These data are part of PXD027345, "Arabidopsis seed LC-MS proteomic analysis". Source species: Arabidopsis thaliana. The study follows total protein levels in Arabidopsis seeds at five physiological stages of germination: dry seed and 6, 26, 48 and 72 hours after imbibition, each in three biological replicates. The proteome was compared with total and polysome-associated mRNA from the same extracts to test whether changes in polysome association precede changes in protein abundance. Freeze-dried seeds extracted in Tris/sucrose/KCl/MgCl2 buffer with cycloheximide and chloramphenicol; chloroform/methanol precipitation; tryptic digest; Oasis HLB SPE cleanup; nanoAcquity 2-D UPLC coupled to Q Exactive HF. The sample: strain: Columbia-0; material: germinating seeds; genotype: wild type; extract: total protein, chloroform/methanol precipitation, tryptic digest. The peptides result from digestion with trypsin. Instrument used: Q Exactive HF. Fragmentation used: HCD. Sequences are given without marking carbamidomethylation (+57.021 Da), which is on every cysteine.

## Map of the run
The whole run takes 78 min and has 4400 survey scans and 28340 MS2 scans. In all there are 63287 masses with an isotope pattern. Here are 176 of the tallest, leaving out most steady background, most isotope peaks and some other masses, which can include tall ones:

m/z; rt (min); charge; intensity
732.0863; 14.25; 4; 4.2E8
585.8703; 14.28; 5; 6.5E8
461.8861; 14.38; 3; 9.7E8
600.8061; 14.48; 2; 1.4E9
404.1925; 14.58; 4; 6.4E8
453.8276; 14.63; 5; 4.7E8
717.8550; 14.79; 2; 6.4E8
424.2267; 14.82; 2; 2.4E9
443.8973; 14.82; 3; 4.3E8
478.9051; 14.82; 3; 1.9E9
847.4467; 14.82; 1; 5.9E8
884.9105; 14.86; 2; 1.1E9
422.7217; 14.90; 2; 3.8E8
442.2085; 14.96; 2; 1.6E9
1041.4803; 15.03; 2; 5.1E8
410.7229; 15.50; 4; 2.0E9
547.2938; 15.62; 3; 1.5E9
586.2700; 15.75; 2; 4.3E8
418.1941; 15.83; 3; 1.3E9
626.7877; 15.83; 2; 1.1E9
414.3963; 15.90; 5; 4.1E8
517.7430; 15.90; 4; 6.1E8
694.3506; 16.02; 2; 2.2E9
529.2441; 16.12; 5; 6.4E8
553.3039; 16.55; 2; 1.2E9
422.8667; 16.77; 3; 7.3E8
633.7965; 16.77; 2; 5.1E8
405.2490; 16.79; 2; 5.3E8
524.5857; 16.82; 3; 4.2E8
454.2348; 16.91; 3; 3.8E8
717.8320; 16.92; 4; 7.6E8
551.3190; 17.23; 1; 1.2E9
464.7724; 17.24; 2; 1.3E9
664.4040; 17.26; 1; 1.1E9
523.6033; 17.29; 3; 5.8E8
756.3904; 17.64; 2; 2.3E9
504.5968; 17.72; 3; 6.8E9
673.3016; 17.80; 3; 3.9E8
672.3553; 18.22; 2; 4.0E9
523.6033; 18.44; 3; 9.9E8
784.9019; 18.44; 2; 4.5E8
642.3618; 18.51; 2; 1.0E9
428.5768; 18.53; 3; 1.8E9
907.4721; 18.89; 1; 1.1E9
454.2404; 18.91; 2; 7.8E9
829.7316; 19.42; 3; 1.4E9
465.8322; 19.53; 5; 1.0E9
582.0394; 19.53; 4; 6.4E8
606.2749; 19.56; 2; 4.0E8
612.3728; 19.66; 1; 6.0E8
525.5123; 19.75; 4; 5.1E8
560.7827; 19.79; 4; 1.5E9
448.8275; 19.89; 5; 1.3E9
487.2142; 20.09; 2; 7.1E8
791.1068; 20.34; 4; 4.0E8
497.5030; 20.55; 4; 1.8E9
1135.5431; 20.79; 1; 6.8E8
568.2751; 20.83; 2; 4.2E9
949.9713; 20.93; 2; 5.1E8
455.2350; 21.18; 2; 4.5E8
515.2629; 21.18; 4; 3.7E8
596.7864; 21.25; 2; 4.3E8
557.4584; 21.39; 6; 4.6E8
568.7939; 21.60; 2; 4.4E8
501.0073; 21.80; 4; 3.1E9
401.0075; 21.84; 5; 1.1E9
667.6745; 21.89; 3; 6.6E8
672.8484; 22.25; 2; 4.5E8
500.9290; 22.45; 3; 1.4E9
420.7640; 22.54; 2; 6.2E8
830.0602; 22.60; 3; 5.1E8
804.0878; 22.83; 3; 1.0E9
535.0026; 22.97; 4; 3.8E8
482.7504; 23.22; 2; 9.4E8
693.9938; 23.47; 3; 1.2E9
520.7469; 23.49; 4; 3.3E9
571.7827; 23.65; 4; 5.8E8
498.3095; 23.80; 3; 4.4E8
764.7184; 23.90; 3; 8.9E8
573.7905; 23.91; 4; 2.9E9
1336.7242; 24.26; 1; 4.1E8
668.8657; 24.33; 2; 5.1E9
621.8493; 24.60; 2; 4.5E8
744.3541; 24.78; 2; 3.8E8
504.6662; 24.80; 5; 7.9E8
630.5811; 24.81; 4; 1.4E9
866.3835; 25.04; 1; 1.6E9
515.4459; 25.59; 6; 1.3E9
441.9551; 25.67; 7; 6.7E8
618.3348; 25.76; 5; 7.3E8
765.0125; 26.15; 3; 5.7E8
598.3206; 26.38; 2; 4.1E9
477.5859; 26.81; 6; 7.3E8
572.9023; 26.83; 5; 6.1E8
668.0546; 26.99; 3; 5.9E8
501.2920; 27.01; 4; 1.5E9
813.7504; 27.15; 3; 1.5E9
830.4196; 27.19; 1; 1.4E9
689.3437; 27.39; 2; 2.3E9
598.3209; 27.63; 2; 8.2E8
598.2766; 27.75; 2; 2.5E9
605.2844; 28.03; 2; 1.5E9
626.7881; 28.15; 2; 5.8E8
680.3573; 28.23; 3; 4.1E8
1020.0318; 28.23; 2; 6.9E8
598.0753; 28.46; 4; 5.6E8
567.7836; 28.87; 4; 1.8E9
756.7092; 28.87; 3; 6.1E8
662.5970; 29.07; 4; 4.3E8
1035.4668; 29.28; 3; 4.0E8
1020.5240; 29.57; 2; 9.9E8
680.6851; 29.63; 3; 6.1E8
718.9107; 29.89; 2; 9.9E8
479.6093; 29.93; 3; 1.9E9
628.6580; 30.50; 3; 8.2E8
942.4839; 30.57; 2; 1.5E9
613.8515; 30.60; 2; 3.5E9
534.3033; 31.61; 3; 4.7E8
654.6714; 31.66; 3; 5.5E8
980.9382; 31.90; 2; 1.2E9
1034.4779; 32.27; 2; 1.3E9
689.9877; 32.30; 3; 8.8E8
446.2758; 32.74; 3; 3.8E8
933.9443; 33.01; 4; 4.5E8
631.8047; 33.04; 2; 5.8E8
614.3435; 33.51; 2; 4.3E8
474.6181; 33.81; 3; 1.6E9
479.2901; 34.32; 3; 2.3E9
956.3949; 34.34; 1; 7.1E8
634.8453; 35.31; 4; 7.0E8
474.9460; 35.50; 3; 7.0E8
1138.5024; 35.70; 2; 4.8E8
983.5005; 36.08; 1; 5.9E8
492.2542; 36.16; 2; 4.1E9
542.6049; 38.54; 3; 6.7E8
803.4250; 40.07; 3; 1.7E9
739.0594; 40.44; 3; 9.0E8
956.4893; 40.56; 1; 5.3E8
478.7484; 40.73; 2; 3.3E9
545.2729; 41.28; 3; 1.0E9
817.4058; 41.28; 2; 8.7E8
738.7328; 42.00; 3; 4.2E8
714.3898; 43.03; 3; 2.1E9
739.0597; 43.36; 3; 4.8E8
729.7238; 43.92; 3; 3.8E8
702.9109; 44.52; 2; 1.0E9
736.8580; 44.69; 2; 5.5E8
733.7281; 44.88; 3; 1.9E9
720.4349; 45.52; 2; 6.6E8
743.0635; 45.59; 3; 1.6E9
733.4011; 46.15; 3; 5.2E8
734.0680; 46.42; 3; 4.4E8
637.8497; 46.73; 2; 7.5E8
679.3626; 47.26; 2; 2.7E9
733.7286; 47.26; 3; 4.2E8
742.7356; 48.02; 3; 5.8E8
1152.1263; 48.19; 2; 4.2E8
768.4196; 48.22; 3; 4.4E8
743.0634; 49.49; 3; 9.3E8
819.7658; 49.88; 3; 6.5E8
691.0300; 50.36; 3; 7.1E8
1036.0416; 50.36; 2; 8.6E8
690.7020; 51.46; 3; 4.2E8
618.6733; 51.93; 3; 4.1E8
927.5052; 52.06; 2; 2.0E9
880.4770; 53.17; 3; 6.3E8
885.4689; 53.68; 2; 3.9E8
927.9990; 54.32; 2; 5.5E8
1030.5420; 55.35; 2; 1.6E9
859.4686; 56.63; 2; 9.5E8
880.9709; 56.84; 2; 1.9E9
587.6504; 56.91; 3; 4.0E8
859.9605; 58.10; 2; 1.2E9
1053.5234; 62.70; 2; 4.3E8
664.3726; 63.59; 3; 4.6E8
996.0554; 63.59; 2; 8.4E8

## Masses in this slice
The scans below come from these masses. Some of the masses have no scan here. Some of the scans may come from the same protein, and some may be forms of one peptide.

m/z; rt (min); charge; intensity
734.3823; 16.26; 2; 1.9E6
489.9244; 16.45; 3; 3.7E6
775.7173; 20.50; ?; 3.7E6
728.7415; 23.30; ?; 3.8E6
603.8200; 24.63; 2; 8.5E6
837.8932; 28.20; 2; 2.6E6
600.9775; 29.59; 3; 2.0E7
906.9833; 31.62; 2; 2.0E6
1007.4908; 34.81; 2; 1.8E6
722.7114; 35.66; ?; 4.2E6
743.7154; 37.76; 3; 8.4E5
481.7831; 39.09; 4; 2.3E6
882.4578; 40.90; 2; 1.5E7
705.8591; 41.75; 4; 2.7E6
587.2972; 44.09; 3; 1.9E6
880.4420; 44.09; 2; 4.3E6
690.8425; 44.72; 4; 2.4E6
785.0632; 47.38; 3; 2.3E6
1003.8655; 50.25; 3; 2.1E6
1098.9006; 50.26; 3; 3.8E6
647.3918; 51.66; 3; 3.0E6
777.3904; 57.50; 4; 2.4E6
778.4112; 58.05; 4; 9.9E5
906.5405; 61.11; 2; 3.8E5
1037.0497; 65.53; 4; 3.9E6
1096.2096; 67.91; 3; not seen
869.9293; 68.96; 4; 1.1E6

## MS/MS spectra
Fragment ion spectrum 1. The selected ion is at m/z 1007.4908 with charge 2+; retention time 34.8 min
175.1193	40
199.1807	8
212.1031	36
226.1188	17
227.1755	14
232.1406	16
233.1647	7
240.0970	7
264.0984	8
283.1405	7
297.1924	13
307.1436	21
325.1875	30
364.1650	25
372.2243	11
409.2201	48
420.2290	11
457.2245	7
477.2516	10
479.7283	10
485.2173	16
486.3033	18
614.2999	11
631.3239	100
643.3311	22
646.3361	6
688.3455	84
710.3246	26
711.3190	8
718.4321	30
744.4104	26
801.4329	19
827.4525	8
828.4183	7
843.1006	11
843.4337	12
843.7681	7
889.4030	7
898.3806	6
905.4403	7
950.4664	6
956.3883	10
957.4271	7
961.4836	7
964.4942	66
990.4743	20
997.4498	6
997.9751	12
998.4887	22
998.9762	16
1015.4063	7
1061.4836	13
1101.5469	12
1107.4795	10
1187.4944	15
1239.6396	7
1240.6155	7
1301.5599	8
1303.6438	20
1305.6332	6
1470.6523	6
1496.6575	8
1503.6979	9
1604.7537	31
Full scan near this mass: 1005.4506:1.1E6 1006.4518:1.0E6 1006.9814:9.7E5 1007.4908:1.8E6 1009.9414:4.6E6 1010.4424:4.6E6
Peptide call: LLICGGSAYPRDWDYAR isolated at M+1 (80%)
Fragment ions: 175.12 (y1); 409.22 (y3); 710.32 (y5); 227.18 (b2); 1303.64 (b12); 1604.75 (b14); 1061.48 (y8-17); 1496.66 (y13-17); 199.18 (a2); 997.98 (p-18(2+))

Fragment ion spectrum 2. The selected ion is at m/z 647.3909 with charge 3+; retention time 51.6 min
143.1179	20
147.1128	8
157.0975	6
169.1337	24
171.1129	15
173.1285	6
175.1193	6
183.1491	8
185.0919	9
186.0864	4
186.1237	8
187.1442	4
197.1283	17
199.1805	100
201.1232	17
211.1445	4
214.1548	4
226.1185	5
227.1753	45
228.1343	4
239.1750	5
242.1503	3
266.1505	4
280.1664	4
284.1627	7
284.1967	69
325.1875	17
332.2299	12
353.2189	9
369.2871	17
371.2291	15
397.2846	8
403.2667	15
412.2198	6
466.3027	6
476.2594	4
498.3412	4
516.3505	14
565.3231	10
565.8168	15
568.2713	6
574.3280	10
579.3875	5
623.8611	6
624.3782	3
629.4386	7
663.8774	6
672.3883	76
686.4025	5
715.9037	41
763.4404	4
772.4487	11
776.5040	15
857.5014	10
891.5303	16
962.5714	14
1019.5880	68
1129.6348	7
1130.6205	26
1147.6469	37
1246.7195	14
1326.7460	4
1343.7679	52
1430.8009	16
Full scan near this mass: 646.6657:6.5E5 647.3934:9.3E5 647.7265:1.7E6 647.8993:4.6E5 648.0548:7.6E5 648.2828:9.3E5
Peptide call: ILGILSPVQGADFLLAGKK (99%)
Fragment ions: 147.11 (y1); 332.23 (y3); 403.27 (y4); 516.35 (y5); 629.44 (y6); 776.50 (y7); 891.53 (y8); 962.57 (y9); 1019.59 (y10); 1147.65 (y11); 574.33 (y11(2+)); 1246.72 (y12); 623.86 (y12(2+)); 1343.77 (y13); 672.39 (y13(2+)); 1430.80 (y14); 715.90 (y14(2+)); 772.45 (y15(2+)); 857.50 (y17(2+)); 227.18 (b2); 284.20 (b3); 397.28 (b4); 1129.63 (y11-18); 1130.62 (y11-17); 565.32 (y11-18(2+)); 565.82 (y11-17(2+)); 1326.75 (y13-17); 663.88 (y13-17(2+)); 763.44 (y15-18(2+)); 579.39 (b6-18); 199.18 (a2); 369.29 (a4); 143.12 (internal LG-28); 157.10 (internal SP-28); 169.13 (internal PV-28); 171.11 (internal LG); 173.13 (internal LS-28); 185.09 (internal SP); 186.09 (internal QG); 186.12 (internal GK); 197.13 (internal PV); 201.12 (internal LS); 228.13 (internal VQ); 242.15 (internal LAG); 266.15 (internal SPV-18); 284.16 (internal SPV); 325.19 (internal PVQ); 371.23 (internal GILS); 412.22 (internal SPVQ); 568.27 (internal PVQGAD)

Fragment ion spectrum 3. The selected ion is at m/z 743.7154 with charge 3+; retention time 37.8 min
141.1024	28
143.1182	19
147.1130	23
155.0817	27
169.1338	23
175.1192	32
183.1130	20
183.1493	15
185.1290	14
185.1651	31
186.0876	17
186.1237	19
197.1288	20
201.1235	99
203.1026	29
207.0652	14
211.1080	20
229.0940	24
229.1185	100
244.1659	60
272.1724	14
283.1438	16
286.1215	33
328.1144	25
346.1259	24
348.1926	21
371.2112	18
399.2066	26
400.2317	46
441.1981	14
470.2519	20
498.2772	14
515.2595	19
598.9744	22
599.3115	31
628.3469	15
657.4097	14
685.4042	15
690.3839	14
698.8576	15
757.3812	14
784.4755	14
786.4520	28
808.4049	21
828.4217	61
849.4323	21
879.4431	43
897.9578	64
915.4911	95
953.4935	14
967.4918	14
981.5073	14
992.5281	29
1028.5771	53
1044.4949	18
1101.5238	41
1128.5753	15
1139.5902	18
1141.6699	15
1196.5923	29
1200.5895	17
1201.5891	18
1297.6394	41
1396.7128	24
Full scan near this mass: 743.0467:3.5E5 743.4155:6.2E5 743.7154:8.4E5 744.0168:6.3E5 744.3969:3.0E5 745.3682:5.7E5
Peptide call: unknown

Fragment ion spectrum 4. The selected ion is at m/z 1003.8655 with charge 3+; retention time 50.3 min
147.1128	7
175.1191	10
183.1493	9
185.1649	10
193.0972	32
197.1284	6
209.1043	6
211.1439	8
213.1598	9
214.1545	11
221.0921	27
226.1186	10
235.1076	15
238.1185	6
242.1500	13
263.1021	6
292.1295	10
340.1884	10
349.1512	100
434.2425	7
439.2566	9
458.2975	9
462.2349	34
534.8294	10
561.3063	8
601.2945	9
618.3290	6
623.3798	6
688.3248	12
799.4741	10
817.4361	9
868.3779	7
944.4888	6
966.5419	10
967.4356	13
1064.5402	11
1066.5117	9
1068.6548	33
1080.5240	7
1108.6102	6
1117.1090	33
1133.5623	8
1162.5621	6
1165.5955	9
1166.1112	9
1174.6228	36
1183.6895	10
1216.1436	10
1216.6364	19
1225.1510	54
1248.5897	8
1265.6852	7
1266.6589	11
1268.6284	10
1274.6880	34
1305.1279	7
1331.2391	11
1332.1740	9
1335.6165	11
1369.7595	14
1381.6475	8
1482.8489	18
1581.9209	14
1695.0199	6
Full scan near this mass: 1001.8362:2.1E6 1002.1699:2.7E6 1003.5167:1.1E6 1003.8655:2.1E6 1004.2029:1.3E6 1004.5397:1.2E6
Peptide call: GYQIVTN(deam)GTENHLVLWDLRPLGLTGNK (98%)
Fragment ions: 147.11 (y1); 799.47 (y8); 1068.65 (y10); 534.83 (y10(2+)); 1183.69 (y11); 1369.76 (y12); 1482.85 (y13); 1581.92 (y14); 1695.02 (y15); 1117.11 (y20(2+)); 1174.62 (y21(2+)); 1225.15 (y22(2+)); 1274.69 (y23(2+)); 1331.24 (y24(2+)); 221.09 (b2); 349.15 (b3); 462.23 (b4); 561.31 (b5); 1108.61 (y20-17(2+)); 1166.11 (y21-17(2+)); 1216.14 (y22-18(2+)); 1216.64 (y22-17(2+)); 1265.69 (y23-18(2+)); 193.10 (a2); 434.24 (a4); 183.15 (internal PL-28); 185.16 (internal IV-28); 211.14 (internal PL); 213.16 (internal IV); 214.15 (internal QI-28); 242.15 (internal QI); 292.13 (internal YQ)

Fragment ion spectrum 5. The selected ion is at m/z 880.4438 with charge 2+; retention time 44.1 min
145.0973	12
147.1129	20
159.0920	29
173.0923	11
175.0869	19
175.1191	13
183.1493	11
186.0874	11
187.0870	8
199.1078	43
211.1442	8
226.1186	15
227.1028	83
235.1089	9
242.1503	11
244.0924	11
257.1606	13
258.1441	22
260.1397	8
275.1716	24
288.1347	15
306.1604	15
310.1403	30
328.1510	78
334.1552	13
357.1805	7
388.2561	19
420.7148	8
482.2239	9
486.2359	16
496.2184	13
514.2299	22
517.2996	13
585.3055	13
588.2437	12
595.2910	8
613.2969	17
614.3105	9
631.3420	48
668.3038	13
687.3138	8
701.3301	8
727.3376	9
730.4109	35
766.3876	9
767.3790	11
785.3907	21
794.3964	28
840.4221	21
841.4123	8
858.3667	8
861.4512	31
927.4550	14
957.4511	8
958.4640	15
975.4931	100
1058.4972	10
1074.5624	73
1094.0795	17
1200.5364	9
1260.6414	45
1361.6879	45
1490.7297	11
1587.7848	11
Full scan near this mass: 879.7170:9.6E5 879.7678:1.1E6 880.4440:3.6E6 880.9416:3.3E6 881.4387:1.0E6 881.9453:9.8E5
Peptide call: ATPETWVNMVNEIQK (99%)
Fragment ions: 147.11 (y1); 275.17 (y2); 388.26 (y3); 517.30 (y4); 631.34 (y5); 730.41 (y6); 861.45 (y7); 975.49 (y8); 1074.56 (y9); 1260.64 (y10); 1361.69 (y11); 1490.73 (y12); 1587.78 (y13); 794.40 (y13(2+)); 173.09 (b2); 785.39 (b7); 257.16 (y2-18); 258.14 (y2-17); 614.31 (y5-17); 958.46 (y8-17); 482.22 (b5-18); 668.30 (b6-18); 767.38 (b7-18); 145.10 (a2); 242.15 (a3); 199.11 (internal TP); 227.10 (internal PE); 244.09 (internal NE); 260.14 (internal TW-28); 288.13 (internal TW); 310.14 (internal TPE-18); 328.15 (internal TPE); 514.23 (internal PETW); 613.30 (internal PETWV); 727.34 (internal PETWVN); 159.09 (imm. W)

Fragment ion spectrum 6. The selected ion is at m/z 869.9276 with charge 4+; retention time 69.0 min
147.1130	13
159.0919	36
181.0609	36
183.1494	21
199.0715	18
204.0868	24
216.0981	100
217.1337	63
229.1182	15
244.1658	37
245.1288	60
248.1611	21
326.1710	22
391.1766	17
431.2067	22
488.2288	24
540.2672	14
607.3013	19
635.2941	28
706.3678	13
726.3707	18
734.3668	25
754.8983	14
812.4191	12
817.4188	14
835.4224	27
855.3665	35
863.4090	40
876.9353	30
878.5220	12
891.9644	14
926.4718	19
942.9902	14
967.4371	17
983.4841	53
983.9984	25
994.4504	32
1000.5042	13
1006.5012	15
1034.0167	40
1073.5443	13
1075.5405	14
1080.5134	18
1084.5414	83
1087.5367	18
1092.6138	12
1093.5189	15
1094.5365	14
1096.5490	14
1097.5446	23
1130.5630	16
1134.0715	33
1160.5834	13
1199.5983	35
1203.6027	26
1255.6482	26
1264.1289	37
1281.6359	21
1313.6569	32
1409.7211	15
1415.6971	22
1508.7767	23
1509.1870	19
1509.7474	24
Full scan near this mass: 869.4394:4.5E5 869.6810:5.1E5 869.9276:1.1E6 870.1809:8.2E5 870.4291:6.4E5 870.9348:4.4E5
Peptide call: SQPFWGFVEMVTTNVEDVKNALKGEEYETK isolated at M+1 (99%)
Fragment ions: 147.11 (y1); 248.16 (y2); 540.27 (y4); 855.37 (y7); 983.48 (y8); 1096.55 (y9); 1281.64 (y11); 1409.72 (y12); 1508.78 (y13); 754.90 (y13(2+)); 812.42 (y14(2+)); 876.94 (y15(2+)); 926.47 (y16(2+)); 1034.02 (y18(2+)); 1084.54 (y19(2+)); 1134.07 (y20(2+)); 1199.60 (y21(2+)); 1264.13 (y22(2+)); 1313.66 (y23(2+)); 1415.70 (y25(2+)); 1087.54 (y28(3+)); 216.10 (b2); 1075.54 (y19-18(2+)); 199.07 (b2-17); 217.13 (internal PF-28); 229.12 (internal VE); 245.13 (internal PF); 391.18 (internal FWG); 431.21 (internal PFW); 488.23 (internal PFWG); 635.29 (internal PFWGF); 734.37 (internal PFWGFV); 159.09 (imm. W); 1097.54 (y9 M+1)

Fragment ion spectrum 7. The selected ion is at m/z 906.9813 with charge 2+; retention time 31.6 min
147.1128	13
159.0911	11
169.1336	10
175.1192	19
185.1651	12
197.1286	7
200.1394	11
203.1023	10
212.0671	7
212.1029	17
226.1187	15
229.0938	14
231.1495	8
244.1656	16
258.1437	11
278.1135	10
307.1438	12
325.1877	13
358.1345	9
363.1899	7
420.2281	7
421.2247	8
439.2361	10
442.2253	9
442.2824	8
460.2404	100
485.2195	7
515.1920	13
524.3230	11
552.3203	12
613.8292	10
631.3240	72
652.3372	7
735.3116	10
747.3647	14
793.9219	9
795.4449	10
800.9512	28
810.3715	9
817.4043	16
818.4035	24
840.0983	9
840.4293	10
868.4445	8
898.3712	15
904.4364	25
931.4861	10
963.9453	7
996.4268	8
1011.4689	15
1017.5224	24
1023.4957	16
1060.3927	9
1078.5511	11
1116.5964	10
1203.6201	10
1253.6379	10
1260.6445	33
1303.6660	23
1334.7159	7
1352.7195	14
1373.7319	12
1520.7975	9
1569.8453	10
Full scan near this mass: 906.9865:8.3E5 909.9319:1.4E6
Peptide call: KYFIGSVLSGGGSVPSEK isolated at M+1 (99%)
Fragment ions: 147.11 (y1); 363.19 (y3); 460.24 (y4); 817.40 (y9); 904.44 (y10); 1017.52 (y11); 1116.60 (y12); 1203.62 (y13); 1260.64 (y14); 1373.73 (y15); 1520.80 (y16); 439.24 (b3); 552.32 (b4); 795.44 (b7); 1253.64 (b13); 1352.72 (b14); 258.14 (y2-18); 442.23 (y4-18); 421.22 (b3-18); 1334.72 (b14-18); 524.32 (a4); 818.40 (y9 M+1)

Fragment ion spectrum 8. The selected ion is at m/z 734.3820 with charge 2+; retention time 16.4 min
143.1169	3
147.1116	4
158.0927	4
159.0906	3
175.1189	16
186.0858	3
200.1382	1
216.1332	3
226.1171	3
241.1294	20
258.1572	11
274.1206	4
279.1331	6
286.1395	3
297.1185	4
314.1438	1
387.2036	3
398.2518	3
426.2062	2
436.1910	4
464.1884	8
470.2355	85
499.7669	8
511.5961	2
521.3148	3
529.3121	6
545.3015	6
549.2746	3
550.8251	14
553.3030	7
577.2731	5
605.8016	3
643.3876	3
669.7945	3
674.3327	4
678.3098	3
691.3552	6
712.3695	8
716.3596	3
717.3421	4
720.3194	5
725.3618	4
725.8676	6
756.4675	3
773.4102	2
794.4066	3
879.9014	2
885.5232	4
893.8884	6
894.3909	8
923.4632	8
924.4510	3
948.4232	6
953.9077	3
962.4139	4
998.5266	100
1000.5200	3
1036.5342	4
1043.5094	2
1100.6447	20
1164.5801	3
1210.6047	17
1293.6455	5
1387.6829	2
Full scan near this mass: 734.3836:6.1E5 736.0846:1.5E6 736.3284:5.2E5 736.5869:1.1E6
Peptide call: TRPDPQVEIQER (99%)
Fragment ions: 175.12 (y1); 545.30 (y4); 773.41 (y6); 387.20 (y6(2+)); 998.53 (y8); 499.77 (y8(2+)); 1210.60 (y10); 605.80 (y10(2+)); 258.16 (b2); 470.24 (b4); 794.41 (b7); 923.46 (b8); 1036.53 (b9); 1164.58 (b10); 1293.65 (b11); 158.09 (y1-17); 241.13 (b2-17); 549.27 (b5-18); 678.31 (b6-17); 725.36 (p-18(2+)); 725.87 (p-17(2+)); 226.12 (internal PQ)

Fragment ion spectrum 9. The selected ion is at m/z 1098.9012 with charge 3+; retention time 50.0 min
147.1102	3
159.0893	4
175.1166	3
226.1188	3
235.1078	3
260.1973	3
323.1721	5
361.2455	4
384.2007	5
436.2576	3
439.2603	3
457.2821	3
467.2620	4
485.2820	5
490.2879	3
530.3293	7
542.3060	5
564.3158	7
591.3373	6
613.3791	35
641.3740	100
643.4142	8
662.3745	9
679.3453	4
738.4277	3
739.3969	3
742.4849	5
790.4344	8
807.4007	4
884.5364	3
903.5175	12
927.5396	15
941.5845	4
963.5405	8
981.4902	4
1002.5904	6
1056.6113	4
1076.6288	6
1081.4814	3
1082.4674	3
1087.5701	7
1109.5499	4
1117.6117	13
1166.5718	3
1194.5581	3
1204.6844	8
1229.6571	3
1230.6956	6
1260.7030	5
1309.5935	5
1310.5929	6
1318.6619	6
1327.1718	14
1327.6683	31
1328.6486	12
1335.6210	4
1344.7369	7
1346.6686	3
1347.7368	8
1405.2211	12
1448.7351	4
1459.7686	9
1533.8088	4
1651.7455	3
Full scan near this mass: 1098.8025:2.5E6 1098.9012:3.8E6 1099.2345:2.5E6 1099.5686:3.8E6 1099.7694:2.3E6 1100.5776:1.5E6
Peptide call: unassigned

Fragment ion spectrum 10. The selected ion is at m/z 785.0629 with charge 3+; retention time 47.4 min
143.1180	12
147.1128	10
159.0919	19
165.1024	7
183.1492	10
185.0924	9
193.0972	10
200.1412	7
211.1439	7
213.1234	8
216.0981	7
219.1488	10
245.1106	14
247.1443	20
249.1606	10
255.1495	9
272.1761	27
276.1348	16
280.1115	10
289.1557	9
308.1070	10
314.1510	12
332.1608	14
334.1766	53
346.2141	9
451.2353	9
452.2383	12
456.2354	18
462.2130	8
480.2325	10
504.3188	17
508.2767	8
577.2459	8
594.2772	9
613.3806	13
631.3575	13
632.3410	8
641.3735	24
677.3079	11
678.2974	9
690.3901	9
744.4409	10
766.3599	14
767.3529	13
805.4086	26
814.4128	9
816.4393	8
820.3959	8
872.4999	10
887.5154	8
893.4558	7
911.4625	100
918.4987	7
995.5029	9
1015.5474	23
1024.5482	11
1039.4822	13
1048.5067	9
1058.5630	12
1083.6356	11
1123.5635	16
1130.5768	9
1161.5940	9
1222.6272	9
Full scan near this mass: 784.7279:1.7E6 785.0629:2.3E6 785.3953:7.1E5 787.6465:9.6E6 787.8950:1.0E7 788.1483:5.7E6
Peptide call: WIGSSNHNTLLDPLN(deam)GEPFIK (90%)
Fragment ions: 147.11 (y1); 504.32 (y4); 690.39 (y6); 805.41 (y7); 918.50 (y8); 1015.55 (y9); 508.28 (y9(2+)); 1130.58 (y10); 451.24 (y8-17(2+)); 272.18 (a2); 159.09 (imm. W)

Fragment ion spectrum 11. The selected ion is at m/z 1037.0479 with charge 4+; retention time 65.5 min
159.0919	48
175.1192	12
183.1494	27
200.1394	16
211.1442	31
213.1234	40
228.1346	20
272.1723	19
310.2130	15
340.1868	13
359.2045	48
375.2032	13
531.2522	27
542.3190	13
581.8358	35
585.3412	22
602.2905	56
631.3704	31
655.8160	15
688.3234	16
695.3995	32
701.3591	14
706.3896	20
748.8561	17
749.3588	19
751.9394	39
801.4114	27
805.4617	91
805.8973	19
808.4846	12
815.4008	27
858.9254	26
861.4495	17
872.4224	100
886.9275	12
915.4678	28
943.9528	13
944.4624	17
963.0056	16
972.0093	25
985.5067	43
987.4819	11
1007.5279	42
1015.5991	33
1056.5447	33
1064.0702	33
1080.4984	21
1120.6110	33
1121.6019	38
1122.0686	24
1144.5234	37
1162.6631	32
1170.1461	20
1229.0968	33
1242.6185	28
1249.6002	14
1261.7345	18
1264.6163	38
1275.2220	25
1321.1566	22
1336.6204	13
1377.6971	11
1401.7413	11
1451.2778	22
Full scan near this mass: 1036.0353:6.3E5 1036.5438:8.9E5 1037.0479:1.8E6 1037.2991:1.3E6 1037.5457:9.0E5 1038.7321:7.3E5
Peptide call: VVIEHGAVPIFVQLLASQ(deam)SDDVREQAVWALGNVAGDSPR isolated at M+1 (75%) or VVIEHGAVPIFVQLLASQSDDVREQ(deam)AVWALGNVAGDSPR isolated at M+1 (10%)
Fragment ions under the best match: 175.12 (y1); 272.17 (y2); 359.20 (y3); 531.25 (y5); 602.29 (y6); 701.36 (y7); 815.40 (y8); 872.42 (y9); 985.51 (y10); 1056.54 (y11); 1242.62 (y12); 963.01 (y18(2+)); 706.39 (b7); 805.46 (b8); 1015.60 (b10); 1162.66 (b11); 581.84 (b11(2+)); 1261.73 (b12); 631.37 (b12(2+)); 695.40 (b13(2+)); 751.94 (b14(2+)); 808.48 (b15(2+)); 183.15 (internal PI-28); 200.14 (internal VQ-28); 211.14 (internal PI); 228.13 (internal VQ); 310.21 (internal VPI); 375.20 (internal FVQ); 585.34 (internal PIFVQ); 159.09 (imm. W)

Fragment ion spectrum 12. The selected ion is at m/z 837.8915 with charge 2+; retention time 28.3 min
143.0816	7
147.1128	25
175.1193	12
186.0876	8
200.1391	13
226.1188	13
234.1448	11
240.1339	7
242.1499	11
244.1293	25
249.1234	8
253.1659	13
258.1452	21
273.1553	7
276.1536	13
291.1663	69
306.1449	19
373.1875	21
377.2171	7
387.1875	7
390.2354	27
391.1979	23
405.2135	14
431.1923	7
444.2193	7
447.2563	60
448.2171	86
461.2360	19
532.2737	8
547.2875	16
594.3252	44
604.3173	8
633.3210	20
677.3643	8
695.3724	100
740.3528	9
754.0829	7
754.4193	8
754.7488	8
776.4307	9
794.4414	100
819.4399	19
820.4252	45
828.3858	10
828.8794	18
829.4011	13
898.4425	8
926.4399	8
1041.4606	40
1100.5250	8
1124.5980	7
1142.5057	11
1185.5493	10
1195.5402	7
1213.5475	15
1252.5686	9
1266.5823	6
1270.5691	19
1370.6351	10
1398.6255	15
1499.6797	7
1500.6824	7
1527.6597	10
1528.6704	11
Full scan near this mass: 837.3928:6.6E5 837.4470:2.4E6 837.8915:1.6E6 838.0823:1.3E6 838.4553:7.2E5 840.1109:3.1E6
Peptide call: IRFYCWDTAGQEK isolated at M+1 (99%)
Fragment ions: 147.11 (y1); 276.15 (y2); 461.24 (y4); 532.27 (y5); 633.32 (y6); 740.35 (b5); 926.44 (b6); 1041.46 (b7); 1142.51 (b8); 1213.55 (b9); 1270.57 (b10); 1398.63 (b11); 1527.66 (b12); 258.15 (y2-18); 387.19 (y3-17); 253.17 (b2-17); 1195.54 (b9-18); 1252.57 (b10-18); 898.44 (a6); 1185.55 (a9); 1370.64 (a11); 1499.68 (a12); 828.39 (p-18(2+)); 828.88 (p-17(2+)); 1500.68 (a12 M+1); 1528.67 (b12 M+1)

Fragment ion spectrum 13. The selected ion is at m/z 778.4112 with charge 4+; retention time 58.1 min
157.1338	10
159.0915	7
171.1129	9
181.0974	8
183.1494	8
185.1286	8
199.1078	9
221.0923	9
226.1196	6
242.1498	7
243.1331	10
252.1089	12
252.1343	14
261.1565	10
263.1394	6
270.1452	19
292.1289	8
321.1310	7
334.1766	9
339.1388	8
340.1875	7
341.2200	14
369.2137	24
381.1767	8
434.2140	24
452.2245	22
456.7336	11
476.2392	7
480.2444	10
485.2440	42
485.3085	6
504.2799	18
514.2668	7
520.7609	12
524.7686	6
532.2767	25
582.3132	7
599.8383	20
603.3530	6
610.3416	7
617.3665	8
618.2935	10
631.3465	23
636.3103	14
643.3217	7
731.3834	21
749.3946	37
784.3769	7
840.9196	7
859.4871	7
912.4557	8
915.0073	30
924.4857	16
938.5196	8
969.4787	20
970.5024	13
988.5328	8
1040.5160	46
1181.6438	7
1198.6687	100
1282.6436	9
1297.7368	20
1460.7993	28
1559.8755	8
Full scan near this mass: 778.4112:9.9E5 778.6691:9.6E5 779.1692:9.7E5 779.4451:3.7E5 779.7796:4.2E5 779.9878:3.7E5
Peptide call: NHSIPSIYGALEPTAVYVPIEEILKDNK (90%)
Fragment ions: 261.16 (y2); 504.28 (y4); 617.37 (y5); 859.49 (y7); 988.53 (y8); 1198.67 (y10); 599.84 (y10(2+)); 1297.74 (y11); 1460.80 (y12); 1559.88 (y13); 915.01 (y16(2+)); 610.34 (y16(3+)); 1181.64 (y21(2+)); 252.11 (b2); 339.14 (b3); 452.22 (b4); 636.31 (b6); 749.39 (b7); 912.46 (b8); 456.73 (b8(2+)); 969.48 (b9); 485.24 (b9(2+)); 1040.52 (b10); 520.76 (b10(2+)); 1282.64 (b12); 321.13 (b3-18); 434.21 (b4-18); 618.29 (b6-18); 731.38 (b7-18); 476.24 (b9-18(2+)); 157.13 (internal AL-28); 171.11 (internal AV); 181.10 (internal PT-18); 185.13 (internal AL); 199.11 (internal PT); 221.09 (internal YG); 242.15 (internal GAL); 243.13 (internal LE); 252.13 (internal PTA-18); 263.14 (internal VY); 270.15 (internal PTA); 292.13 (internal YGA); 334.18 (internal IYG); 340.19 (internal LEP); 369.21 (internal PTAV); 532.28 (internal PTAVY); 582.31 (internal PIEEI); 631.35 (internal PTAVYV)

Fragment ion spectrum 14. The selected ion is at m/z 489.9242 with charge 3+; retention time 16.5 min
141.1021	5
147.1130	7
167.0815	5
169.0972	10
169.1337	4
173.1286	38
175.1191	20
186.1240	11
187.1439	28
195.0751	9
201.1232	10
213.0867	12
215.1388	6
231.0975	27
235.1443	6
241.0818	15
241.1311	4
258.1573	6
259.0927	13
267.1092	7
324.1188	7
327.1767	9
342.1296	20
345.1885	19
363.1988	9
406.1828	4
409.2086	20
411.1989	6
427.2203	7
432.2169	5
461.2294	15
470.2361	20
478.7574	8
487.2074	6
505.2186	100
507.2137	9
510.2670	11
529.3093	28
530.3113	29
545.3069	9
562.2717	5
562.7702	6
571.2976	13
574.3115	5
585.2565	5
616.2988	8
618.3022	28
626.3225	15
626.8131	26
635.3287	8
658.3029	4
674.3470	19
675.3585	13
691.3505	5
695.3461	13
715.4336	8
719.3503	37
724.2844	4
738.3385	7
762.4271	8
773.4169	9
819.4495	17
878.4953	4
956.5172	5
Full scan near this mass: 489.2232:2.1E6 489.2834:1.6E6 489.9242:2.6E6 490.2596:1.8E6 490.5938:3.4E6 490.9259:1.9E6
The same neutral mass as scan 8, at another charge and at about the same time. Shared peaks include that scan's b2, b4, y1, y4 and y6.
Peptide call: TRPDPQVEIQER (90%)
Fragment ions: 175.12 (y1); 432.22 (y3); 545.31 (y4); 674.35 (y5); 773.42 (y6); 258.16 (b2); 470.24 (b4); 695.35 (b6); 241.13 (b2-17); 510.27 (b9-17(2+))

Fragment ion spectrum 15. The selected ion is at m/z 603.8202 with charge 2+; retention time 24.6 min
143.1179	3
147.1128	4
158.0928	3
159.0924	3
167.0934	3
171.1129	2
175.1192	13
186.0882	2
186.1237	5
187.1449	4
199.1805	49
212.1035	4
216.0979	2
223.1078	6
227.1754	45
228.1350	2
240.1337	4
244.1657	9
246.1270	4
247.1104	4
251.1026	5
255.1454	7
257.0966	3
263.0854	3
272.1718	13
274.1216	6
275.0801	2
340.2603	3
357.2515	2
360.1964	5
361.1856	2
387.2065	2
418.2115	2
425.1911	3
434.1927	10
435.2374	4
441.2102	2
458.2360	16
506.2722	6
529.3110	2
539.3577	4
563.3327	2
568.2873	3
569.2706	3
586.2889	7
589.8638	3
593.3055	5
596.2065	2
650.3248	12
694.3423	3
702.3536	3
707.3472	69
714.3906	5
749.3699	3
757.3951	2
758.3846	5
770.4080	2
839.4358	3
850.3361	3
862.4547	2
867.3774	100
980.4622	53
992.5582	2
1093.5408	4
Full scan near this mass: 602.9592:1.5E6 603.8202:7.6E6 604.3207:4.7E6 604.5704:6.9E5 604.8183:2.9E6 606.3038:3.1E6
Peptide call: LLICGGSAYPR (99%)
Fragment ions: 175.12 (y1); 272.17 (y2); 435.24 (y3); 506.27 (y4); 593.31 (y5); 650.32 (y6); 707.35 (y7); 867.38 (y8); 434.19 (y8(2+)); 980.46 (y9); 1093.54 (y10); 227.18 (b2); 340.26 (b3); 158.09 (y1-17); 255.15 (y2-17); 418.21 (y3-17); 425.19 (y8-18(2+)); 199.18 (a2); 216.10 (internal GSA); 246.13 (internal IC-28); 274.12 (internal IC); 275.08 (internal CGG); 387.21 (internal LIC)

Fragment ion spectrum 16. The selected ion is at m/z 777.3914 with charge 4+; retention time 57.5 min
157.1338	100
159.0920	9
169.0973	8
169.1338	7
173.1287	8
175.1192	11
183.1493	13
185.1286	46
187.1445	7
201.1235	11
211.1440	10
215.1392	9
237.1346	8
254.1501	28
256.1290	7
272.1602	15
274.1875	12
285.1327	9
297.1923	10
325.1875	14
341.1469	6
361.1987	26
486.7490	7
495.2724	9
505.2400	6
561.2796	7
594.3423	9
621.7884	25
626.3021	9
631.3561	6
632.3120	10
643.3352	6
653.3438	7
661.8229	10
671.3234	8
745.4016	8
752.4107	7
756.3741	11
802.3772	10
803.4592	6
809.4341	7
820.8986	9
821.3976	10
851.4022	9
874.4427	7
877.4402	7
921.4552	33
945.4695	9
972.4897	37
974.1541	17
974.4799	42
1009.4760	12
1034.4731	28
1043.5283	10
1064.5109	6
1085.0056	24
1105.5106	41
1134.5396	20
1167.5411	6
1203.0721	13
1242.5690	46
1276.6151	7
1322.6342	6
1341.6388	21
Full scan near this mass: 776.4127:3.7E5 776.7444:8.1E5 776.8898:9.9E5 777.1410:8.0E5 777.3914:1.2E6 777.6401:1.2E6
Peptide call: ALSAPIFHVNADDIEAVVHACELAAEWR isolated at M+2 (99%)
Fragment ions: 175.12 (y1); 361.20 (y2); 561.28 (y4); 632.31 (y5); 745.40 (y6); 874.44 (y7); 1034.47 (y8); 1105.51 (y9); 1242.57 (y10); 621.79 (y10(2+)); 1341.64 (y11); 671.32 (y11(2+)); 756.37 (y13(2+)); 820.90 (y14(2+)); 877.44 (y15(2+)); 1085.01 (y19(2+)); 1134.54 (y20(2+)); 1203.07 (y21(2+)); 802.38 (y21(3+)); 1276.62 (y22(2+)); 851.40 (y22(3+)); 921.46 (y24(3+)); 185.13 (b2); 272.16 (b3); 254.15 (b3-18); 325.19 (b4-18); 157.13 (a2); 169.10 (internal AP); 173.13 (internal LS-28); 183.15 (internal PI-28); 201.12 (internal LS); 211.14 (internal PI); 237.13 (internal HV); 256.13 (internal SAP); 285.13 (internal FH); 495.27 (internal PIFH); 594.34 (internal PIFHV); 159.09 (imm. W); 821.40 (y14(2+) M+1)

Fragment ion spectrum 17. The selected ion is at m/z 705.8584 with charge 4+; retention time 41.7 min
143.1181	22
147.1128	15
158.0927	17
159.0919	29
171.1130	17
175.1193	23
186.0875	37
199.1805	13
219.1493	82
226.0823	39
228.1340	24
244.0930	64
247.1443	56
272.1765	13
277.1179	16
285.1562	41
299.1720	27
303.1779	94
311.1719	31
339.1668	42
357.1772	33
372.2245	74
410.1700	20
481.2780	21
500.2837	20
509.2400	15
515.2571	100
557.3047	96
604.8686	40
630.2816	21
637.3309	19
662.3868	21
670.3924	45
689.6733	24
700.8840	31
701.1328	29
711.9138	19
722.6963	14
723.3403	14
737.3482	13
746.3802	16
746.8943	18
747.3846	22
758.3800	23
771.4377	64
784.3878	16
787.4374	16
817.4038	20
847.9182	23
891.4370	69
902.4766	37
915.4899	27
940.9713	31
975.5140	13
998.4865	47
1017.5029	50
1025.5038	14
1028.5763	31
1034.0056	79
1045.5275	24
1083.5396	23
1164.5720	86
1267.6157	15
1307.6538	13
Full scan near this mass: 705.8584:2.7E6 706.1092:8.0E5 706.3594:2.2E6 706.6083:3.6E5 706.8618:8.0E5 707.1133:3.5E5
Peptide call: ENLLNAVADVSSDGKYVSSIKDPDQR (99%)
Fragment ions: 175.12 (y1); 303.18 (y2); 515.26 (y4); 630.28 (y5); 758.38 (y6); 1045.53 (y9); 1307.65 (y11); 746.89 (y13(2+)); 847.92 (y15(2+)); 891.44 (y16(2+)); 940.97 (y17(2+)); 998.49 (y18(2+)); 1034.01 (y19(2+)); 689.67 (y19(3+)); 1083.54 (y20(2+)); 722.70 (y20(3+)); 746.38 (y21(3+)); 784.39 (y22(3+)); 244.09 (b2); 357.18 (b3); 158.09 (y1-17); 226.08 (b2-18); 339.17 (b3-18); 637.33 (b6-18); 143.12 (internal AV-28); 171.11 (internal AV); 186.09 (internal NA); 228.13 (internal NL); 285.16 (internal NAV); 299.17 (internal LNA)

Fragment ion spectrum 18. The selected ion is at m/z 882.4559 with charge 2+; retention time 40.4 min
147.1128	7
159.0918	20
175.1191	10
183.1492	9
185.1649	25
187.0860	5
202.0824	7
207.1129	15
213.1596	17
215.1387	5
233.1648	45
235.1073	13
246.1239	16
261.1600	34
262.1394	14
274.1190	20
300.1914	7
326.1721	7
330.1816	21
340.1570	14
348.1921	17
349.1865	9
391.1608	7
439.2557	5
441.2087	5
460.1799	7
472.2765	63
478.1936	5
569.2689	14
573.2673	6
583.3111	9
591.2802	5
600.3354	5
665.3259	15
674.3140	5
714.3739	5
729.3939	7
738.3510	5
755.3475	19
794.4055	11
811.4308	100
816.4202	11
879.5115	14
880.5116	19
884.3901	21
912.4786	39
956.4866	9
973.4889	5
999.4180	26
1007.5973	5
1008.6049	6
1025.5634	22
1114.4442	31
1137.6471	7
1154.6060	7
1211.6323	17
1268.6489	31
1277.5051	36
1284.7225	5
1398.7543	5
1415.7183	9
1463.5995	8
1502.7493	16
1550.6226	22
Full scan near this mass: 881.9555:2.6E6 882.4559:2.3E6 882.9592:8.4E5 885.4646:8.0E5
Peptide call: none found
Seems to contain ions of: IFSFGGELTPNQPIDK (2+), giving 147.11 (y1); 261.16 (b2); 262.14 (y2); 348.19 (b3); 472.28 (y4); 600.34 (y5); 714.37 (y6); 738.35 (b7); 811.43 (y7); 912.48 (y8); 1025.56 (y9); 1154.61 (y10); 1211.63 (y11); 1268.65 (y12); 1415.72 (y13); 1502.75 (y14)

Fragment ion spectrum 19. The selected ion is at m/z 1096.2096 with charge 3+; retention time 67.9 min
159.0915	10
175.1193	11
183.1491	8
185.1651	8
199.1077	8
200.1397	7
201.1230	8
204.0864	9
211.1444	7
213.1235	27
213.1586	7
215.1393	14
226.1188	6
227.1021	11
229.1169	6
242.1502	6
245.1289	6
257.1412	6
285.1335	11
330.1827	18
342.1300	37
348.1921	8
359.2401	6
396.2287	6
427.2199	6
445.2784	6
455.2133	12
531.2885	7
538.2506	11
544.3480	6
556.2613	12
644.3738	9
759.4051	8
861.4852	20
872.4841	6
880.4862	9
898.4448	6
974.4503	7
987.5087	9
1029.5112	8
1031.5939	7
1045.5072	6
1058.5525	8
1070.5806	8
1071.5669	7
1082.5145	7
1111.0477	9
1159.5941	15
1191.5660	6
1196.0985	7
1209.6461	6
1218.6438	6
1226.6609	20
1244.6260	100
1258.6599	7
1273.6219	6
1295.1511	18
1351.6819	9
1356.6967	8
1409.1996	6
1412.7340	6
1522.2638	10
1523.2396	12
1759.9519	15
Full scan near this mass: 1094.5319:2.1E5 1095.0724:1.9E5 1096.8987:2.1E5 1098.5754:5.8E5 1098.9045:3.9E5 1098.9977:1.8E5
Peptide call: EIPEDLTPGLYGFTEADLDREFFLGVWR isolated at M+1 (90%)
Fragment ions: 175.12 (y1); 1209.65 (y9); 1029.51 (y17(2+)); 1111.05 (y18(2+)); 1196.10 (y20(2+)); 1244.63 (y21(2+)); 1295.15 (y22(2+)); 1351.68 (y23(2+)); 1409.20 (y24(2+)); 1522.26 (y26(2+)); 215.14 (a2); 342.13 (internal PED); 427.22 (internal DLTP); 455.21 (internal IPED); 556.26 (internal PEDLT); 159.09 (imm. W)

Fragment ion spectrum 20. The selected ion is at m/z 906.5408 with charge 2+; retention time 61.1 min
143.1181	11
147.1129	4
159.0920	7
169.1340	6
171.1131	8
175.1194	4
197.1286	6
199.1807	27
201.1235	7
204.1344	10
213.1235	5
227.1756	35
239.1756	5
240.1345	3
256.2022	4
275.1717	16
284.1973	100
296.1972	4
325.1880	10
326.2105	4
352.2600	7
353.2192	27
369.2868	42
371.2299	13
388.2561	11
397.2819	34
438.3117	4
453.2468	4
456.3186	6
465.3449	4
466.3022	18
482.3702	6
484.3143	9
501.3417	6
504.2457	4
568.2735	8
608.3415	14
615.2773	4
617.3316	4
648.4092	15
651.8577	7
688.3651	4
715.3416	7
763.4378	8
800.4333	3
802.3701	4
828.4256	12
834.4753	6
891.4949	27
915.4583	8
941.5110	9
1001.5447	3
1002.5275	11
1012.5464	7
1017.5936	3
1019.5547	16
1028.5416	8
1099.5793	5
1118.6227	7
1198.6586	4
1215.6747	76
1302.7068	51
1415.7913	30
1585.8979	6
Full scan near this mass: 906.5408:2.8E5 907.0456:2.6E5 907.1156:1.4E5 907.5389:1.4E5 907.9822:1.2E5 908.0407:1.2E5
Against scan 2, this peptide measures about 128.08 Da lighter. Recurring here: that scan's b2, b3, b4 and y1. Moved by the same mass: that scan's y5 to 388.26 (y4 here), y7 to 648.41 (y6 here), y8 to 763.44 (y7 here), y9 to 834.48 (y8 here), y10 to 891.49 (y9 here).
Peptide call: ILGILSPVQGADFLLAGK (99%)
Fragment ions: 147.11 (y1); 204.13 (y2); 275.17 (y3); 388.26 (y4); 501.34 (y5); 648.41 (y6); 763.44 (y7); 834.48 (y8); 891.49 (y9); 1019.55 (y10); 1118.62 (y11); 1215.67 (y12); 608.34 (y12(2+)); 1302.71 (y13); 651.86 (y13(2+)); 1415.79 (y14); 1585.90 (y16); 227.18 (b2); 284.20 (b3); 397.28 (b4); 371.23 (y4-17); 484.31 (y5-17); 1001.54 (y10-18); 1002.53 (y10-17); 1198.66 (y12-17); 199.18 (a2); 256.20 (a3); 369.29 (a4); 143.12 (internal LG-28); 169.13 (internal PV-28); 171.11 (internal LG); 197.13 (internal PV); 201.12 (internal LS); 325.19 (internal PVQ); 453.25 (internal PVQGA); 568.27 (internal PVQGAD)

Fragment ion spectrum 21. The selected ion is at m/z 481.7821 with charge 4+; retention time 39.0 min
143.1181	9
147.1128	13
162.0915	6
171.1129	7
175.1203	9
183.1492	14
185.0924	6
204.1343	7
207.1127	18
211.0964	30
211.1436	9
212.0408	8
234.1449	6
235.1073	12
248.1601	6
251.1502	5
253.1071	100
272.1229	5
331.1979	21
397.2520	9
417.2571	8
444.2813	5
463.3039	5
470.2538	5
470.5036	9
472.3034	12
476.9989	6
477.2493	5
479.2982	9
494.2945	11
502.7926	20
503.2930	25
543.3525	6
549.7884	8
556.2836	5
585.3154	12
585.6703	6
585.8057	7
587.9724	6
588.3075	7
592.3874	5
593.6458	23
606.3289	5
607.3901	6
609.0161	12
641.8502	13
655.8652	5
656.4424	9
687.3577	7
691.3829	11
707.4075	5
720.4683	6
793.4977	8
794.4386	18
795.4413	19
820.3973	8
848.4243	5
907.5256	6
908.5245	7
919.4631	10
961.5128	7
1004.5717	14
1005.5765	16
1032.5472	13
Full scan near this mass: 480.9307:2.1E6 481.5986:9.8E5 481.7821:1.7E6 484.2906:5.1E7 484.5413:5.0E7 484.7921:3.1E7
Peptide call: VALRNDSYVLHLVLPSK (99%)
Fragment ions: 147.11 (y1); 234.14 (y2); 331.20 (y3); 444.28 (y4); 543.35 (y5); 793.50 (y7); 397.25 (y7(2+)); 609.02 (y16(3+)); 171.11 (b2); 919.46 (b8); 691.38 (b12(2+)); 143.12 (a2)
Likely also present: FSTTPLSDIFKGK (3+), giving 204.13 (y2); 235.11 (b2); 479.30 (y4); 707.41 (y6); 794.44 (y7); 907.53 (y8); 1004.57 (y9)

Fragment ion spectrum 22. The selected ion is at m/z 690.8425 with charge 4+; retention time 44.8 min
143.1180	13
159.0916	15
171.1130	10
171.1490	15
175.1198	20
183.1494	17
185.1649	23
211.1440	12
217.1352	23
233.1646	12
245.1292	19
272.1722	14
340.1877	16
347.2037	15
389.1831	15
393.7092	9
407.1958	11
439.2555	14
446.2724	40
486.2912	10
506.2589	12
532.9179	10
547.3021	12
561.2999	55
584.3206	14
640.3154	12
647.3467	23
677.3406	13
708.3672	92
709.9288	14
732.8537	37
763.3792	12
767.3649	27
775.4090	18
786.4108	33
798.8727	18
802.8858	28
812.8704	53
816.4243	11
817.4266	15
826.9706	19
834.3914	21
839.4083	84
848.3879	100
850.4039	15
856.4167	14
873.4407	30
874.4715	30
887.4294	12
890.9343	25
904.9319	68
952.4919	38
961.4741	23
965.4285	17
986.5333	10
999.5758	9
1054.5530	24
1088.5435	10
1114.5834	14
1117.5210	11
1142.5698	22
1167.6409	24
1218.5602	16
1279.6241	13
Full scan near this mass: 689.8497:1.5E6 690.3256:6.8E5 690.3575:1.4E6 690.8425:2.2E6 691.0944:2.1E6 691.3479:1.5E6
Peptide call: FGGLRDGYYIHGQCAIIMFDVTAR (99%)
Fragment ions: 175.12 (y1); 347.20 (y3); 446.27 (y4); 561.30 (y5); 708.37 (y6); 839.41 (y7); 952.49 (y8); 1142.57 (b10); 1279.62 (b11); 640.32 (b11(2+)); 732.85 (b13(2+)); 812.87 (b14(2+)); 848.39 (b15(2+)); 904.93 (b16(2+)); 961.47 (b17(2+)); 143.12 (internal GL-28); 171.11 (internal GL)

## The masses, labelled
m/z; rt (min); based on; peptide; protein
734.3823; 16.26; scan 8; TRPDPQVEIQER; Uncharacterized protein (A0A178WBR9)
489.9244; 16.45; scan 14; TRPDPQVEIQER; Uncharacterized protein (A0A178WBR9)
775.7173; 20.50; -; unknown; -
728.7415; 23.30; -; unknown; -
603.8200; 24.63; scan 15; LLICGGSAYPR; SHM4
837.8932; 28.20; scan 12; IRFYCWDTAGQEK isolated at M+1; hypothetical protein (A0A7G2FBV7) (or a close relative)
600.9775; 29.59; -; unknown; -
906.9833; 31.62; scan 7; KYFIGSVLSGGGSVPSEK isolated at M+1; BGLC1
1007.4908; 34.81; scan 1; LLICGGSAYPRDWDYAR isolated at M+1 (uncertain); SHM4, if the peptide is right
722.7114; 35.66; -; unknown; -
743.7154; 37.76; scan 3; unknown; -
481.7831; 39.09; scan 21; VALRNDSYVLHLVLPSK; hypothetical protein (A0A7G2FBV7) (or a close relative)
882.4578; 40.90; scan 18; unknown; -
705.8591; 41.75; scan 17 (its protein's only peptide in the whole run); ENLLNAVADVSSDGKYVSSIKDPDQR; ACX3 (rests on one peptide)
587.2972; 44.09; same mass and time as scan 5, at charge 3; ATPETWVNMVNEIQK; BGLC1
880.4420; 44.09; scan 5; ATPETWVNMVNEIQK; BGLC1
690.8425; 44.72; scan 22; FGGLRDGYYIHGQCAIIMFDVTAR; hypothetical protein (A0A7G2FBV7) (or a close relative)
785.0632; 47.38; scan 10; WIGSSNHNTLLDPLN(deam)GEPFIK; ALDH12A1
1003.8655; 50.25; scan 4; GYQIVTN(deam)GTENHLVLWDLRPLGLTGNK; SHM4
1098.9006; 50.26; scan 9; unknown; -
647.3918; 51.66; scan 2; ILGILSPVQGADFLLAGKK; DOG1
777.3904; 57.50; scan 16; ALSAPIFHVNADDIEAVVHACELAAEWR isolated at M+2; 2-oxoglutarate dehydrogenase, mitochondrial (A0A7G2FPY4)
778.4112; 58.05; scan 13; NHSIPSIYGALEPTAVYVPIEEILKDNK; ALDH12A1
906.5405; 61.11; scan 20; ILGILSPVQGADFLLAGK; DOG1
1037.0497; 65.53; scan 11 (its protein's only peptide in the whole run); VVIEHGAVPIFVQLLASQ(deam)SDDVREQAVWALGNVAGDSPR isolated at M+1 (uncertain); IMPA2 (rests on one peptide)
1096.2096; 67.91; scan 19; EIPEDLTPGLYGFTEADLDREFFLGVWR isolated at M+1; 2-oxoglutarate dehydrogenase, mitochondrial (A0A7G2FPY4)
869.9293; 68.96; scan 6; SQPFWGFVEMVTTNVEDVKNALKGEEYETK isolated at M+1; Uncharacterized protein (A0A178WBR9)

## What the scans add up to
- Scans 2 and 20: 2 peptides of Protein DELAY OF GERMINATION 1 (DOG1, A0SVK0). These scans cover residues 225-243 of its 291 residues.
- Scans 4 and 15: 2 peptides of Serine hydroxymethyltransferase 4 (SHM4, O23254). These scans cover residues 184-194 and 333-359 of its 471 residues. Scan 1 may belong here too.
- Scans 5 and 7: 2 peptides of Glycosyl hydrolase family protein (BGLC1, A0A1P8BG25). These scans cover residues 146-178 of its 702 residues.
- Scans 6, 8 and 14: 2 peptides of Uncharacterized protein (AXX17_At1g17540, A0A178WBR9). These scans cover residues 9-20 and 125-154 of its 324 residues.
- Scans 10 and 13: 2 peptides of Delta-1-pyrroline-5-carboxylate dehydrogenase 12A1, mitochondrial (ALDH12A1, Q8VZC3). These scans cover residues 61-81 and 406-433 of its 556 residues.
- Scans 12, 21 and 22: 3 peptides of hypothetical protein (AT9943_LOCUS19623, A0A7G2FBV7). These scans cover residues 126-142 and 461-497 of its 620 residues. Each could also come from a close relative.
- Scans 16 and 19: 2 peptides of 2-oxoglutarate dehydrogenase, mitochondrial (AT9943_LOCUS23167, A0A7G2FPY4). These scans cover residues 150-177 and 459-486 of its 1497 residues.